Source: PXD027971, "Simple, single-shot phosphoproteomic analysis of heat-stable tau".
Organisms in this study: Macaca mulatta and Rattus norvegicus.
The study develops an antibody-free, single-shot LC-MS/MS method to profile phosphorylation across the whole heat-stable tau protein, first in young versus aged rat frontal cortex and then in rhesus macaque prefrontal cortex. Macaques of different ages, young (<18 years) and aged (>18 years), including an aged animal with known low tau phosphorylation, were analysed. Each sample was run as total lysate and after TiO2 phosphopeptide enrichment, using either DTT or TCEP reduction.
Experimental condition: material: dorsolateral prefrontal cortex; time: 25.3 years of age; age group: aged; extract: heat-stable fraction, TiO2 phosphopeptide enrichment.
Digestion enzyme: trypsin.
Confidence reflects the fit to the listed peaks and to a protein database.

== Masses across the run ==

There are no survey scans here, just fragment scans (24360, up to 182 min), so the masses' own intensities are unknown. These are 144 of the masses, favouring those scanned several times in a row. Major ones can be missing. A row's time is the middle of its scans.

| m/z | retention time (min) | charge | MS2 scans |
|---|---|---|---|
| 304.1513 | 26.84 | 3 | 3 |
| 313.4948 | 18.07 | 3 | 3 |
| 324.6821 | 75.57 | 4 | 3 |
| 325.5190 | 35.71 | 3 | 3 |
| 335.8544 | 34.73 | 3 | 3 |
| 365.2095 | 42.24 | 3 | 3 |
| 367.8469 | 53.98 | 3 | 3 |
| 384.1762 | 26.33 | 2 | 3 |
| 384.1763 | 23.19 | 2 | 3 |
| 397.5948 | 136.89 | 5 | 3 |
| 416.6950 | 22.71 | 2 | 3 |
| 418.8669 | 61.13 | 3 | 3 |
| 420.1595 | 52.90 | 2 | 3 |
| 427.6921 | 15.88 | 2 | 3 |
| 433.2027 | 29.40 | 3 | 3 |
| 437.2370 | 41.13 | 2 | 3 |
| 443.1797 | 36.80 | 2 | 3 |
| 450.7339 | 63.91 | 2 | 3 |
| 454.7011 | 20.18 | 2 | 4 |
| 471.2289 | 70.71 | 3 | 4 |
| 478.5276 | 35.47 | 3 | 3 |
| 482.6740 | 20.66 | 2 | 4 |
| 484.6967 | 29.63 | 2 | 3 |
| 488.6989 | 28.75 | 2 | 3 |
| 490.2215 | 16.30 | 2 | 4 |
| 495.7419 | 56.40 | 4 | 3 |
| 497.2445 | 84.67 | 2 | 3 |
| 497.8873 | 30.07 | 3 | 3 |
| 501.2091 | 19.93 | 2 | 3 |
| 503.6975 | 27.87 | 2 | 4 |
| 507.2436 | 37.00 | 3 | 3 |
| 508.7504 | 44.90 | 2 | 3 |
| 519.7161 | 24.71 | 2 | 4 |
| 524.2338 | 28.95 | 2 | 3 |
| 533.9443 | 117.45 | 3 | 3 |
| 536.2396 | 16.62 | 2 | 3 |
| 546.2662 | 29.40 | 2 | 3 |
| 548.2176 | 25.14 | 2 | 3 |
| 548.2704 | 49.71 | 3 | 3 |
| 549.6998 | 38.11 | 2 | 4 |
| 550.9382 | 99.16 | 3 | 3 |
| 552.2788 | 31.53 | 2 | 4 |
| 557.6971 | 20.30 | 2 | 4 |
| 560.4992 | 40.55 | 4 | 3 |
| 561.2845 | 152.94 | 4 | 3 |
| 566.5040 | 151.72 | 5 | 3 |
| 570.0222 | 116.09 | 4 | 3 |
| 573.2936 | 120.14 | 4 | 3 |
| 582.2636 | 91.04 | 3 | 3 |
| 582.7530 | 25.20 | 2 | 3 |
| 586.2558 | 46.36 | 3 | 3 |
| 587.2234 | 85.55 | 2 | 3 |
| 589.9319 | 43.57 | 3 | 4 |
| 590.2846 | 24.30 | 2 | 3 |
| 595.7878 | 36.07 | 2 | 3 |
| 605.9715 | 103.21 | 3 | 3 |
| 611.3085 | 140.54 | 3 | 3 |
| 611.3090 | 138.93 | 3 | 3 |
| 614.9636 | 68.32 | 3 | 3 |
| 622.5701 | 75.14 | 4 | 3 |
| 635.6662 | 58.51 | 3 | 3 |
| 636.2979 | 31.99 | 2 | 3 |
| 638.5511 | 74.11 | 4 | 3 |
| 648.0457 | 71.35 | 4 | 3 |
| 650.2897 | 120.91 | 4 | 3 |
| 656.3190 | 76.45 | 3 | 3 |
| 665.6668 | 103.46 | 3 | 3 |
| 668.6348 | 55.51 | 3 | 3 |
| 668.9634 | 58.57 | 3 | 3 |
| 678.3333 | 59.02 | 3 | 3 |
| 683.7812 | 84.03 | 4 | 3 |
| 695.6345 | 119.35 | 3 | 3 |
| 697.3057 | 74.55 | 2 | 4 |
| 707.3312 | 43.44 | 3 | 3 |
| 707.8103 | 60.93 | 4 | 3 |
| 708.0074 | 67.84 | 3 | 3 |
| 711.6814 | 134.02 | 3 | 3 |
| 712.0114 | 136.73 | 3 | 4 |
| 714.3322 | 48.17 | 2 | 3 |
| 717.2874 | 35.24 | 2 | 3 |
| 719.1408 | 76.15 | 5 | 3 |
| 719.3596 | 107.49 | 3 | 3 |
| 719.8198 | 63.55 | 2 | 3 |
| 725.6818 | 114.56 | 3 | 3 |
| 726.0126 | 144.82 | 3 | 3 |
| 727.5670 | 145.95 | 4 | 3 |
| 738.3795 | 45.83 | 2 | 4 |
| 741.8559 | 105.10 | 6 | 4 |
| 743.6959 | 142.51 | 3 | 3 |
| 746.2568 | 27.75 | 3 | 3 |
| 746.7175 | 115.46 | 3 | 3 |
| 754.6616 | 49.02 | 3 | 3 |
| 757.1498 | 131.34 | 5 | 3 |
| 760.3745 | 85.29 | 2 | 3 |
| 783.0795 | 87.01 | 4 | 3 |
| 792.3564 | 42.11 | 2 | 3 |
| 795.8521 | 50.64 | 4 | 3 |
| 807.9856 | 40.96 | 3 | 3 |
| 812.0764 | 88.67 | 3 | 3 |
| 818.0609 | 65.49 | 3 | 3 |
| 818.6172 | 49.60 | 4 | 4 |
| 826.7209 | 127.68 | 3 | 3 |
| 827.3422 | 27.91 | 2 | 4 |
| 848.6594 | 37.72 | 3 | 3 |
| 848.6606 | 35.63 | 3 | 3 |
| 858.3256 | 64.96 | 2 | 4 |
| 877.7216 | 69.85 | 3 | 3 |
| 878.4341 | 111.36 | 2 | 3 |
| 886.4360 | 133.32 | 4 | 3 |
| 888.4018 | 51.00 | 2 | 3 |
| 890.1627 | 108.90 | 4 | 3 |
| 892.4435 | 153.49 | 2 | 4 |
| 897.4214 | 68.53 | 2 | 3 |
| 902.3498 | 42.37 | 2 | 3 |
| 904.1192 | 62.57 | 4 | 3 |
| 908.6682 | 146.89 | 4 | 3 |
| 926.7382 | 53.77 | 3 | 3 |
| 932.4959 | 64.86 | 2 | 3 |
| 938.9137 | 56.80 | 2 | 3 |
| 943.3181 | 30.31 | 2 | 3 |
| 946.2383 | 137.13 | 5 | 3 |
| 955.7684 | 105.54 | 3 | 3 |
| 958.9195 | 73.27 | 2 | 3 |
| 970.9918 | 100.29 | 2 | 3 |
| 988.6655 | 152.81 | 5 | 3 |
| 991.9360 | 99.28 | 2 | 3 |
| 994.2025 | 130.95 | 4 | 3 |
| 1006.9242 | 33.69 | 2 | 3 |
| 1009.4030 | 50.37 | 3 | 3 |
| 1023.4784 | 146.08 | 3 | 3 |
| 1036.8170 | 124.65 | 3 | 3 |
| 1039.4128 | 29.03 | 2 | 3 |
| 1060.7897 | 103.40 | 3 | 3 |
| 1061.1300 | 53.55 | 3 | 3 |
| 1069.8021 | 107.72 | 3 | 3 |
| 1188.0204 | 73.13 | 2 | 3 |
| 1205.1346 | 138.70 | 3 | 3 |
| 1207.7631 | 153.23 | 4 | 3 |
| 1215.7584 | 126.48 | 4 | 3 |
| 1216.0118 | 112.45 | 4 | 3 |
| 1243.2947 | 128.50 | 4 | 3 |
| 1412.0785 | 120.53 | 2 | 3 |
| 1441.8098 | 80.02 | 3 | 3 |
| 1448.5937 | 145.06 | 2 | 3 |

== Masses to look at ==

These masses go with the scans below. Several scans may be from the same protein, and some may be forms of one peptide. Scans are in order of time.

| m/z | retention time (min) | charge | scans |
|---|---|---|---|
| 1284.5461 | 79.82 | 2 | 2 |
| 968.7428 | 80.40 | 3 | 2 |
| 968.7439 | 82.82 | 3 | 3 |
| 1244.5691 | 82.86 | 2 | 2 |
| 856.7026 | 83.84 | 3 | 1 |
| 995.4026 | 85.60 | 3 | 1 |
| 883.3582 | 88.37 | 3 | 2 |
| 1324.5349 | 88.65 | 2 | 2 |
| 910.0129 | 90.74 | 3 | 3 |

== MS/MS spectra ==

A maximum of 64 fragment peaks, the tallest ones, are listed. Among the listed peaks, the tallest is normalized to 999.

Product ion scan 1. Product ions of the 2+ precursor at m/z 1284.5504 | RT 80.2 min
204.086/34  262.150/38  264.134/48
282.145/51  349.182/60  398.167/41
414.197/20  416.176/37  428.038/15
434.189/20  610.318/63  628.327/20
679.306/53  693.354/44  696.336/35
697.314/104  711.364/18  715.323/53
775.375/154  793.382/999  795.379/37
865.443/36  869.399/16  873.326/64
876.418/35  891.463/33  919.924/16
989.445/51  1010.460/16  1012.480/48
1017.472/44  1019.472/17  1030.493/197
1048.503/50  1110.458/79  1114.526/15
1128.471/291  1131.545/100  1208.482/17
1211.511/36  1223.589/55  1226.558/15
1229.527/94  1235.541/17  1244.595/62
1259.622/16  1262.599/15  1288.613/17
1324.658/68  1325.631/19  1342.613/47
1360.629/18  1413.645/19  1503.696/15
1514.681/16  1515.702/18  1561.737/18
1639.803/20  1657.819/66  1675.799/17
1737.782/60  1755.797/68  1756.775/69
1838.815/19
Peak identities: y_2 +SR 262.150, y_3 +S 349.182, y_6 +PSY 696.336, y_7 +P 793.382, y_10 +PGT[Phospho] 1128.471, y_11 +T 1229.527, y_12 +I 1342.613, y_13 +A 1413.645, y_14 +T 1514.681, y_17 +PGS 1755.797, b_5 434.189, y_6-17 679.306, y_7-18 775.375, y_8-98 876.418, y_10-98 1030.493, y_10-18 1110.458, y_11-98 1131.545, y_11-18 1211.511, y_17-98 1657.819, y_17-18 1737.782, y_18-98 1838.815, y_18-98^2 919.924, b_5-18 416.176, b_8-98 715.323, b_10-98 869.399, b_13-18 1208.482, precursor-98^2 1235.541, int. PPS-18 264.134, int. PPS 282.145, int. PGSTA 414.197
Putative peptide: SGTSTPTT[Phospho]PGSTAITPGT[Phospho]PPSYSSR
Confidence: fairly confident, 95%

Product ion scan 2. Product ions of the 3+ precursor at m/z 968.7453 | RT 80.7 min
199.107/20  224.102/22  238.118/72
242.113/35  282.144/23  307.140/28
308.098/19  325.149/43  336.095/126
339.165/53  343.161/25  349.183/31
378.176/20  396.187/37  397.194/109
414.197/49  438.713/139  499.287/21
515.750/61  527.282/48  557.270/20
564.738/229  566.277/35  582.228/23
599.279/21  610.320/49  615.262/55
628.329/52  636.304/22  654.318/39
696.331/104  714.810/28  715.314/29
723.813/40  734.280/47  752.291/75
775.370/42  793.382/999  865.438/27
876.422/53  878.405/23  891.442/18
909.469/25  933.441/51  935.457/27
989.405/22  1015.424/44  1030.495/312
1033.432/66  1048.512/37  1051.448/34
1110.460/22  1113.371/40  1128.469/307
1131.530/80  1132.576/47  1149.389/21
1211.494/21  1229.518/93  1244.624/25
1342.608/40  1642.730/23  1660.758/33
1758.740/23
Peak identities: y_3 +SSR 349.183, y_5 +SY 599.279, y_6 +P 696.331, y_7 +P 793.382, y_7^2 397.194, y_10 +PGT[Phospho] 1128.469, y_10^2 564.738, y_11 +T 1229.518, y_11^2 615.262, y_12 +I 1342.608, y_17^2 878.405, b_6 582.228, y_7-18 775.370, y_8-98 876.422, y_8-98^2 438.713, y_9-98 933.441, y_10-98 1030.495, y_10-18 1110.460, y_10-98^2 515.750, y_11-98 1131.530, y_11-98^2 566.277, y_12-98 1244.624, b_8-98 752.291, b_11-98 1051.448, b_18-18 1758.740, int. PT 199.107, int. PGS-18 224.102, int. PGS 242.113, int. PPS 282.144, int. PGT[Phospho] 336.095, int. TPGS 343.161, int. PGSTA 414.197, int. PGSTAI 527.282
Putative peptide: AGKS[Phospho]GTST[Phospho]PTTPGSTAITPGT[Phospho]PPSYSSR
Confidence: tentative, 40%
Next best: AGKS[Phospho]GTS[Phospho]TPTTPGSTAITPGT[Phospho]PPSYSSR [doubtful, 20%]; AGKS[Phospho]GTSTPTT[Phospho]PGSTAITPGT[Phospho]PPSYSSR [doubtful, 10%]; AGKSGT[Phospho]S[Phospho]TPTTPGSTAITPGT[Phospho]PPSYSSR [doubtful, 5%]; something unlisted [doubtful, 25%]
These differ only in where the modification sits.

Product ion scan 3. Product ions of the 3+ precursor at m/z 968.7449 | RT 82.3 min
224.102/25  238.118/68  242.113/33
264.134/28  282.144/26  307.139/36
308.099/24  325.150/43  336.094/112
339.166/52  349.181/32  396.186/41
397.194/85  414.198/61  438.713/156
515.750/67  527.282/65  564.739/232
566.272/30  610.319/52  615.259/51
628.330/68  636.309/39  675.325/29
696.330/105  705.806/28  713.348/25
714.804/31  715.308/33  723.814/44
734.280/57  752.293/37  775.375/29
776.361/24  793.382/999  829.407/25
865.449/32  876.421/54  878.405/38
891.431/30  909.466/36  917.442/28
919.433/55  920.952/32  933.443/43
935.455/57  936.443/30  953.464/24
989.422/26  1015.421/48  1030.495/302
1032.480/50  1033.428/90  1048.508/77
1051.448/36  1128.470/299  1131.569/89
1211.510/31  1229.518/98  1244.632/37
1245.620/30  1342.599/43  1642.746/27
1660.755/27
Peak identities: y_3 +SSR 349.181, y_6 +PSY 696.330, y_7 +P 793.382, y_7^2 397.194, y_10 +PGT[Phospho] 1128.470, y_10^2 564.739, y_11 +T 1229.518, y_11^2 615.259, y_12 +I 1342.599, y_17^2 878.405, y_7-18 775.375, y_7-17 776.361, y_8-98 876.421, y_8-98^2 438.713, y_9-98 933.443, y_10-98 1030.495, y_10-98^2 515.750, y_11-18 1211.510, y_11-98^2 566.272, y_12-98 1244.632, y_17-98^2 829.407, b_8-98 752.293, b_11-98 1051.448, int. PGS-18 224.102, int. PGS 242.113, int. PPS-18 264.134, int. PPS 282.144, int. PGT[Phospho] 336.094, int. PGSTA 414.198, int. PGSTAI 527.282
Putative peptide: AGKS[Phospho]GTST[Phospho]PTTPGSTAITPGT[Phospho]PPSYSSR
Confidence: doubtful, 20%
Next best: AGKSGTS[Phospho]T[Phospho]PTTPGSTAITPGT[Phospho]PPSYSSR [doubtful, 20%]; AGKS[Phospho]GTS[Phospho]TPTTPGSTAITPGT[Phospho]PPSYSSR [doubtful, 10%]; AGKS[Phospho]GTSTPTT[Phospho]PGSTAITPGT[Phospho]PPSYSSR [doubtful, 10%]; something unlisted [tentative, 40%]
These differ only in where the modification sits.

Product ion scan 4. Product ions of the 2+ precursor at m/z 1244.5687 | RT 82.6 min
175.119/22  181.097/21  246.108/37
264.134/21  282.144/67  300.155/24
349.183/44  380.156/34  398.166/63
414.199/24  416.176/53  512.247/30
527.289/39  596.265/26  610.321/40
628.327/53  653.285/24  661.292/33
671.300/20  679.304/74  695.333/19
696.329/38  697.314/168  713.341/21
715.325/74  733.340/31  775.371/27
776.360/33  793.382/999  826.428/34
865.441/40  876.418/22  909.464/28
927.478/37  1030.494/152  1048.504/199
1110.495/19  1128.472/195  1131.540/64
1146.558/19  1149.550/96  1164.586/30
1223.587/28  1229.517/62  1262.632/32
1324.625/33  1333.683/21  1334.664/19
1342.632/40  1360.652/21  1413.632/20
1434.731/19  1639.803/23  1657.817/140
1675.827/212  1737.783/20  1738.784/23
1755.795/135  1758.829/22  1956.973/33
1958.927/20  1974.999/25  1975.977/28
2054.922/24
Relative to scan 1, this peptide measures about 79.96 Da lighter. Recurring here: scan 1's y_3, y_6, y_7, y_10, y_11, y_13 and y_17.
Peak identities: y_1 +R 175.119, y_3 +SS 349.183, y_4 +Y 512.247, y_6 +PS 696.329, y_7 +P 793.382, y_10 +PGT[Phospho] 1128.472, y_11 +T 1229.517, y_13 +AI 1413.632, y_17 1755.795, y_20 +PTT 2054.922, b_3 +SGT 246.108, b_8 733.340, b_15 1360.652, y_6-17 679.304, y_7-18 775.371, y_7-17 776.360, y_8-98 876.418, y_10-98 1030.494, y_11-98 1131.540, y_17-98 1657.817, y_17-18 1737.783, y_17-17 1738.784, y_20-98 1956.973, b_5-18 416.176, b_8-18 715.325, b_15-18 1342.632, int. PPS-18 264.134, int. PPS 282.144, int. TPT 300.155, int. PGSTA 414.199
Putative peptide: SGTSTPTTPGSTAITPGT[Phospho]PPSYSSR
Confidence: leaning, 80%
Next best: SGTSTPTTPGS[Phospho]TAITPGTPPSYSSR [doubtful, 15%]
These differ only in where the modification sits.

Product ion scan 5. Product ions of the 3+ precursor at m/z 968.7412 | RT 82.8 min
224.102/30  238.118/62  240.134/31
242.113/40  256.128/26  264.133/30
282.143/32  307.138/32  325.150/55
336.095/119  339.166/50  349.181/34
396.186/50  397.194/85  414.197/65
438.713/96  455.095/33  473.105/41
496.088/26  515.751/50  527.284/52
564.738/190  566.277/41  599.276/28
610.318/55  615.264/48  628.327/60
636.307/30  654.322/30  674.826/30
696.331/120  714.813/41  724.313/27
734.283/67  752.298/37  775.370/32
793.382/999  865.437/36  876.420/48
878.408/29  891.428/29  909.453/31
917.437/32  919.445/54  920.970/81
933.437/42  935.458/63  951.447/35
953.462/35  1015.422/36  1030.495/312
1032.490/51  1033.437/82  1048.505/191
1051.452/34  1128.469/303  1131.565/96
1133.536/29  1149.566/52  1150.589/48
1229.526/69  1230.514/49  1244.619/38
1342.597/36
Against scan 1, the neutral mass is about 336.12 Da heavier. Recurring here: scan 1's y_3, y_6, y_7, y_10, y_11 and y_12.
Peak identities: y_3 +SSR 349.181, y_5 +SY 599.276, y_6 +P 696.331, y_7 +P 793.382, y_7^2 397.194, y_10 +PGT[Phospho] 1128.469, y_10^2 564.738, y_11 +T 1229.526, y_11^2 615.264, y_12 +I 1342.597, y_17^2 878.408, y_7-18 775.370, y_8-98 876.420, y_8-98^2 438.713, y_9-98 933.437, y_10-98 1030.495, y_10-98^2 515.751, y_11-98^2 566.277, y_12-98 1244.619, b_3-17 240.134, b_8-98 752.298, b_11-98 1051.452, int. PGS-18 224.102, int. TPG-18 238.118, int. PGS 242.113, int. TPG 256.128, int. PPS-18 264.133, int. PPS 282.143, int. PGT[Phospho] 336.095, int. PGSTA 414.197, int. PGSTAI 527.284
Putative peptide: AGKS[Phospho]GTS[Phospho]TPTTPGSTAITPGT[Phospho]PPSYSSR
Confidence: fairly confident, 90%

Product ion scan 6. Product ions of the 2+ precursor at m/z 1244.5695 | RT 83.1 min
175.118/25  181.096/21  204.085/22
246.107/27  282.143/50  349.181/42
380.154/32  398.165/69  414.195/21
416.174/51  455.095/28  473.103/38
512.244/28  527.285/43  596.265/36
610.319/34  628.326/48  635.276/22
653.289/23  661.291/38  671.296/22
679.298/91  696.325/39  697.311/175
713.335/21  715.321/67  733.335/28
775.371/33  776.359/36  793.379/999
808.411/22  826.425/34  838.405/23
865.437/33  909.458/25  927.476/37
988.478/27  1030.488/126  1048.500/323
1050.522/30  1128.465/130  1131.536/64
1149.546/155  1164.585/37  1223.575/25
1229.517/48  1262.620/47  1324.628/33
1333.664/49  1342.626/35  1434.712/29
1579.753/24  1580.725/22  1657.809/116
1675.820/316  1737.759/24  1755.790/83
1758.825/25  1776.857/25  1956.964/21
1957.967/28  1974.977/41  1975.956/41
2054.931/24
Peak identities: y_1 +R 175.118, y_3 +SS 349.181, y_4 +Y 512.244, y_6 +PS 696.325, y_7 +P 793.379, y_10 +PGT 1048.500, y_11 +T 1149.546, y_12 +I 1262.620, y_13 +A 1333.664, y_14 +T 1434.712, y_17 +PGS 1675.820, y_17^2 838.405, y_18 +T 1776.857, y_20 +PT 1974.977, b_3 +SGT 246.107, y_6-17 679.298, y_7-18 775.371, y_7-17 776.359, y_10-18 1030.488, y_11-18 1131.536, y_17-18 1657.809, y_20-18 1956.964, b_5-98 416.174, b_8-98 715.321, b_15-98 1342.626, int. PPS 282.143, int. PGSTA 414.195, y_20-18 13C 1957.967
Putative peptide: SGTST[Phospho]PTTPGSTAITPGTPPSYSSR
Confidence: tentative, 50%
Next best: SGTS[Phospho]TPTTPGSTAITPGTPPSYSSR [doubtful, 30%]; SGTSTPTTPGS[Phospho]TAITPGTPPSYSSR [doubtful, 5%]; SGTSTPTT[Phospho]PGSTAITPGTPPSYSSR [doubtful, 5%]
These differ only in where the modification sits.

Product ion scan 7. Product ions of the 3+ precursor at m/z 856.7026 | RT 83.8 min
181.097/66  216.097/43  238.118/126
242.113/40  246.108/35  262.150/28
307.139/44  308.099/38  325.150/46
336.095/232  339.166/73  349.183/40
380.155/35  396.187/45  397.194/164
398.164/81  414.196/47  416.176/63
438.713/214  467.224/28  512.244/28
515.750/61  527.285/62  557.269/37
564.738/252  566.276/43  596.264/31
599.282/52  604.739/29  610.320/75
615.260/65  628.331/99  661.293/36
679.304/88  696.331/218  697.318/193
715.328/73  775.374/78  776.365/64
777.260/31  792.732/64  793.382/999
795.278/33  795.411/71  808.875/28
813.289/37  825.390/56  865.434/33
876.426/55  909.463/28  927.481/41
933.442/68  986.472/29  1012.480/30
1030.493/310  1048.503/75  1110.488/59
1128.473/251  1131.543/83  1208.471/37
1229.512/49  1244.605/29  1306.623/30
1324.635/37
Peak identities: y_2 +SR 262.150, y_3 +S 349.183, y_4 +Y 512.244, y_5 +S 599.282, y_6 +P 696.331, y_7 +P 793.382, y_7^2 397.194, y_10 +PGT[Phospho] 1128.473, y_10^2 564.738, y_11 +T 1229.512, y_11^2 615.260, b_3 +SGT 246.108, y_6-17 679.304, y_7-18 775.374, y_7-17 776.365, y_8-98 876.426, y_8-98^2 438.713, y_9-98 933.442, y_9-98^2 467.224, y_10-98 1030.493, y_10-98^2 515.750, y_11-98 1131.543, y_11-98^2 566.276, b_5-98 416.176, b_8-98 715.328, b_13-18 1208.471, int. PGS 242.113, int. PGT[Phospho] 336.095, int. PGSTA 414.196
Putative peptide: SGTST[Phospho]PTTPGSTAITPGT[Phospho]PPSYSSR
Confidence: tentative, 45%
Next best: SGTS[Phospho]TPTTPGSTAITPGT[Phospho]PPSYSSR [doubtful, 30%]; SGTSTPTT[Phospho]PGSTAITPGT[Phospho]PPSYSSR [doubtful, 10%]; SGTSTPT[Phospho]TPGSTAITPGT[Phospho]PPSYSSR [doubtful, 5%]
These differ only in where the modification sits.

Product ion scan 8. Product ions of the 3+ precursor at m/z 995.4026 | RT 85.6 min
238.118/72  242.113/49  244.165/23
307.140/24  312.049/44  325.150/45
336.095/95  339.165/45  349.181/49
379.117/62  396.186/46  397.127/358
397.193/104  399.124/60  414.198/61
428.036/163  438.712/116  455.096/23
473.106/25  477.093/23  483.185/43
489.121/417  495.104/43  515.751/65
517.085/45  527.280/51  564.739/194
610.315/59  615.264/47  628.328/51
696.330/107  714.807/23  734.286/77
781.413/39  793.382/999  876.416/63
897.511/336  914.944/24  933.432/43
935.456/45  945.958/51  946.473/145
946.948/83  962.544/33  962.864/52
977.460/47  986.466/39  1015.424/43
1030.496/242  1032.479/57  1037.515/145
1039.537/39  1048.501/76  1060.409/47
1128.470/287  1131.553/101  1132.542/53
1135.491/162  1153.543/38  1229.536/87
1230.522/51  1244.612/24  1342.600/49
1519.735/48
Peak identities: y_3 +SSR 349.181, y_6 +PSY 696.330, y_7 +P 793.382, y_7^2 397.193, y_10 +PGT[Phospho] 1128.470, y_10^2 564.739, y_11^2 +T 615.264, y_12 +I 1342.600, y_8-98 876.416, y_8-98^2 438.712, y_9-98 933.432, y_10-98 1030.496, y_10-98^2 515.751, int. PGS 242.113, int. T[Phospho]PG 336.095, int. PGSTA 414.198, int. PGSTAI 527.280
Putative peptide: AGKSGTS[Phospho]T[Phospho]PTT[Phospho]PGSTAITPGT[Phospho]PPSYSSR
Confidence: doubtful, 20%
Next best: AGKS[Phospho]GTST[Phospho]PTT[Phospho]PGSTAITPGT[Phospho]PPSYSSR [doubtful, 20%]; AGKS[Phospho]GTS[Phospho]TPTT[Phospho]PGSTAITPGT[Phospho]PPSYSSR [doubtful, 10%]; AGKS[Phospho]GTS[Phospho]T[Phospho]PTTPGSTAITPGT[Phospho]PPSYSSR [doubtful, 5%]; something unlisted [tentative, 45%]
These differ only in where the modification sits.

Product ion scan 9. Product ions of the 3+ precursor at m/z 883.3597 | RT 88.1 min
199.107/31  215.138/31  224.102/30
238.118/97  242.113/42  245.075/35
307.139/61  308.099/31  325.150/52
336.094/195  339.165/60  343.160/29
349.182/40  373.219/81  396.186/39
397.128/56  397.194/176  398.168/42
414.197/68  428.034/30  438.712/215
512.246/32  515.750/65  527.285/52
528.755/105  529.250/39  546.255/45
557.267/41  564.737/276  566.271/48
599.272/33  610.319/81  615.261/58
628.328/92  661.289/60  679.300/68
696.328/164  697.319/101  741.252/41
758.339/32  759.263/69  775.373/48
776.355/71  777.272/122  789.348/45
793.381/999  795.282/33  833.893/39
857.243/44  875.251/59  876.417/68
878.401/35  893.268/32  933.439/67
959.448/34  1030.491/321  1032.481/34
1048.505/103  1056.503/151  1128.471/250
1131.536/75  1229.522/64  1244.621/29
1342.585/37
Peak identities: y_3 +SSR 349.182, y_4 +Y 512.246, y_5 +S 599.272, y_6 +P 696.328, y_7 +P 793.381, y_7^2 397.194, y_10 +PGT[Phospho] 1128.471, y_10^2 564.737, y_11 +T 1229.522, y_11^2 615.261, y_12 +I 1342.585, y_17^2 878.401, b_8 893.268, y_6-17 679.300, y_7-18 775.373, y_7-17 776.355, y_8-98 876.417, y_8-98^2 438.712, y_9-98 933.439, y_10-98 1030.491, y_10-98^2 515.750, y_11-98 1131.536, y_11-98^2 566.271, y_12-98 1244.621, b_8-98 795.282, b_8-18 875.251, int. PT 199.107, int. IT 215.138, int. PGS-18 224.102, int. PGS 242.113, int. PGT[Phospho] 336.094, int. TPGS 343.160, int. PGSTA 414.197
Putative peptide: S[Phospho]GTST[Phospho]PTTPGSTAITPGT[Phospho]PPSYSSR
Confidence: doubtful, 25%
Next best: SGT[Phospho]ST[Phospho]PTTPGSTAITPGT[Phospho]PPSYSSR [doubtful, 20%]; S[Phospho]GTS[Phospho]TPTTPGSTAITPGT[Phospho]PPSYSSR [doubtful, 10%]; SGT[Phospho]S[Phospho]TPTTPGSTAITPGT[Phospho]PPSYSSR [doubtful, 5%]; something unlisted [tentative, 40%]
These differ only in where the modification sits.

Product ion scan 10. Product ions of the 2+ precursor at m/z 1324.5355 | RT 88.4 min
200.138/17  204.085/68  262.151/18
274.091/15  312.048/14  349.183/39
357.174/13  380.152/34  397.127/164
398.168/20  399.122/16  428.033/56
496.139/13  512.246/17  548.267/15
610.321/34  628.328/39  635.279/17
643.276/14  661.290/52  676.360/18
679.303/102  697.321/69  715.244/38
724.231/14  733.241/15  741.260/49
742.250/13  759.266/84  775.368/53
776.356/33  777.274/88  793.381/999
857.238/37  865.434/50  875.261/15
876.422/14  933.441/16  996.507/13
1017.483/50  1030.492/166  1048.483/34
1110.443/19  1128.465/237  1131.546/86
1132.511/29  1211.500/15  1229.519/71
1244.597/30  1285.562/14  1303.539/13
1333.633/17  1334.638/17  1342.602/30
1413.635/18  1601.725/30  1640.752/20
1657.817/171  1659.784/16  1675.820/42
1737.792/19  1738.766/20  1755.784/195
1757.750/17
Peak identities: y_2 +SR 262.151, y_3 +S 349.183, y_4 +Y 512.246, y_7 +PPS 793.381, y_10 +PGT[Phospho] 1128.465, y_11 +T 1229.519, y_12 +I 1342.602, y_13 +A 1413.635, y_15 +ST 1601.725, y_17 +PG 1755.784, y_6-17 679.303, y_7-18 775.368, y_7-17 776.356, y_8-98 876.422, y_9-98 933.441, y_10-98 1030.492, y_11-98 1131.546, y_11-18 1211.500, y_17-98 1657.817, y_17-18 1737.792, y_17-17 1738.766, b_5-98 496.139, b_8-18 875.261, int. TTPG 357.174
Putative peptide: S[Phospho]GTST[Phospho]PTTPGSTAITPGT[Phospho]PPSYSSR
Confidence: doubtful, 30%
Next best: SGT[Phospho]ST[Phospho]PTTPGSTAITPGT[Phospho]PPSYSSR [doubtful, 25%]; S[Phospho]GTS[Phospho]TPTTPGSTAITPGT[Phospho]PPSYSSR [doubtful, 15%]; SGT[Phospho]S[Phospho]TPTTPGSTAITPGT[Phospho]PPSYSSR [doubtful, 10%]; something unlisted [doubtful, 20%]
These differ only in where the modification sits.

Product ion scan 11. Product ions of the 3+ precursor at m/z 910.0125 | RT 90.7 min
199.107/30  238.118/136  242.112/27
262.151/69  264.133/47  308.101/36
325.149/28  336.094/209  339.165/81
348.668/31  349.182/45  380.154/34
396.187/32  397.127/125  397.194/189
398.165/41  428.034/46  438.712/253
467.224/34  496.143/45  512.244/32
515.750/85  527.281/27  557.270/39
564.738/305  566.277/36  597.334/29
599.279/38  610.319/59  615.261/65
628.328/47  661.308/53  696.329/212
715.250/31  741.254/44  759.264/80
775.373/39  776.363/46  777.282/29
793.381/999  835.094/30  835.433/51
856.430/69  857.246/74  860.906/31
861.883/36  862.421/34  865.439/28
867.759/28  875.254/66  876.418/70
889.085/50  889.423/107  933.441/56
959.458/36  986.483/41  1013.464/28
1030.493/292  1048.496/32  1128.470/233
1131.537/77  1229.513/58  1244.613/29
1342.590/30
Peak identities: y_2 +SR 262.151, y_3 +S 349.182, y_4 +Y 512.244, y_5 +S 599.279, y_6 +P 696.329, y_6^2 348.668, y_7 +P 793.381, y_7^2 397.194, y_10 +PGT[Phospho] 1128.470, y_10^2 564.738, y_11 +T 1229.513, y_11^2 615.261, y_12 +I 1342.590, y_7-18 775.373, y_8-98 876.418, y_8-98^2 438.712, y_9-98 933.441, y_9-98^2 467.224, y_10-98 1030.493, y_10-98^2 515.750, y_11-98 1131.537, y_11-98^2 566.277, y_12-98 1244.613, b_5-98 496.143, b_8-98 875.254, int. PT 199.107, int. PGS 242.112, int. T[Phospho]PG 336.094, int. PGSTAI 527.281
Putative peptide: SGTS[Phospho]T[Phospho]PTT[Phospho]PGSTAITPGT[Phospho]PPSYSSR
Confidence: tentative, 45%
Next best: SGTS[Phospho]T[Phospho]PT[Phospho]TPGSTAITPGT[Phospho]PPSYSSR [doubtful, 15%]; SGT[Phospho]ST[Phospho]PT[Phospho]TPGSTAITPGT[Phospho]PPSYSSR [doubtful, 5%]; SGTS[Phospho]T[Phospho]PTTPGS[Phospho]TAITPGT[Phospho]PPSYSSR [doubtful, 5%]; something unlisted [doubtful, 30%]
These differ only in where the modification sits.

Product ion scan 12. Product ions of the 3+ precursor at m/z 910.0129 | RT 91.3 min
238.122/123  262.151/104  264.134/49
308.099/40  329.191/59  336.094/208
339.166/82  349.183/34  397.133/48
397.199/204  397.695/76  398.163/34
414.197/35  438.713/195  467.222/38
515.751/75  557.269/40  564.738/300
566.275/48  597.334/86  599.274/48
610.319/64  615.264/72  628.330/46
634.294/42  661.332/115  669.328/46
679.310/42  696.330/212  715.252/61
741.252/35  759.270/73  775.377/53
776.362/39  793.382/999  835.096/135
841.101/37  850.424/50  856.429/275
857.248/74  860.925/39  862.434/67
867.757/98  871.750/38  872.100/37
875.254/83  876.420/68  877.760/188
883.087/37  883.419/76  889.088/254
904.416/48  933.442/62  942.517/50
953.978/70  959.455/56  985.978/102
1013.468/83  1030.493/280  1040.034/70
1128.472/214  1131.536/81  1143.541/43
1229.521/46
Peak identities: y_2 +SR 262.151, y_3 +S 349.183, y_5 +SY 599.274, y_6 +P 696.330, y_7 +P 793.382, y_7^2 397.199, y_10 +PGT[Phospho] 1128.472, y_10^2 564.738, y_11 +T 1229.521, y_11^2 615.264, y_6-17 679.310, y_7-18 775.377, y_7-17 776.362, y_8-98 876.420, y_8-98^2 438.713, y_9-98 933.442, y_9-98^2 467.222, y_10-98 1030.493, y_10-98^2 515.751, y_11-98 1131.536, y_11-98^2 566.275, b_8-98 875.254, int. T[Phospho]PG 336.094, int. PGSTA 414.197
Putative peptide: SGTS[Phospho]T[Phospho]PTT[Phospho]PGSTAITPGT[Phospho]PPSYSSR
Confidence: doubtful, 30%
Next best: SGTST[Phospho]PT[Phospho]T[Phospho]PGSTAITPGT[Phospho]PPSYSSR [doubtful, 15%]; SGTS[Phospho]T[Phospho]PT[Phospho]TPGSTAITPGT[Phospho]PPSYSSR [doubtful, 10%]; SGTS[Phospho]TPT[Phospho]T[Phospho]PGSTAITPGT[Phospho]PPSYSSR [doubtful, 5%]; something unlisted [tentative, 40%]
These differ only in where the modification sits.

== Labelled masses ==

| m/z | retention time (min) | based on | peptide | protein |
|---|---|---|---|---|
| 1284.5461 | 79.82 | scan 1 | SGTSTPTT[Phospho]PGSTAITPGT[Phospho]PPSYSSR | Microtubule-associated protein (G7N8T0) |
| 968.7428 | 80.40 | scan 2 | AGKS[Phospho]GTST[Phospho]PTTPGSTAITPGT[Phospho]PPSYSSR (only a guess) | Microtubule-associated protein (G7N8T0), if the peptide is right |
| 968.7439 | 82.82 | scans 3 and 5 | AGKS[Phospho]GTS[Phospho]TPTTPGSTAITPGT[Phospho]PPSYSSR | Microtubule-associated protein (G7N8T0) |
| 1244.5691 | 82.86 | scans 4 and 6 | SGTSTPTTPGSTAITPGT[Phospho]PPSYSSR (site uncertain) | Microtubule-associated protein (G7N8T0) |
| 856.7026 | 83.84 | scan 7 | SGTST[Phospho]PTTPGSTAITPGT[Phospho]PPSYSSR (site uncertain) | Microtubule-associated protein (G7N8T0) |
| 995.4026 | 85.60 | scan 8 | AGKSGTS[Phospho]T[Phospho]PTT[Phospho]PGSTAITPGT[Phospho]PPSYSSR (only a guess) | Microtubule-associated protein (G7N8T0), if the peptide is right |
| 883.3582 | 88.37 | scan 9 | S[Phospho]GTST[Phospho]PTTPGSTAITPGT[Phospho]PPSYSSR (only a guess) | Microtubule-associated protein (G7N8T0), if the peptide is right |
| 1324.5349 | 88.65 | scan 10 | S[Phospho]GTST[Phospho]PTTPGSTAITPGT[Phospho]PPSYSSR (site uncertain) | Microtubule-associated protein (G7N8T0) |
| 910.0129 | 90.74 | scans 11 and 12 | SGTS[Phospho]T[Phospho]PTT[Phospho]PGSTAITPGT[Phospho]PPSYSSR (only a guess) | Microtubule-associated protein (G7N8T0), if the peptide is right |

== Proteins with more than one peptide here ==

- Scans 1, 4, 5, 6, 7 and 10: 2 peptides of Microtubule-associated protein (EGK_04746, G7N8T0). These scans cover residues 1585-1612 of its 1827 residues. Scans 2, 3, 8, 9, 11 and 12 may belong here too.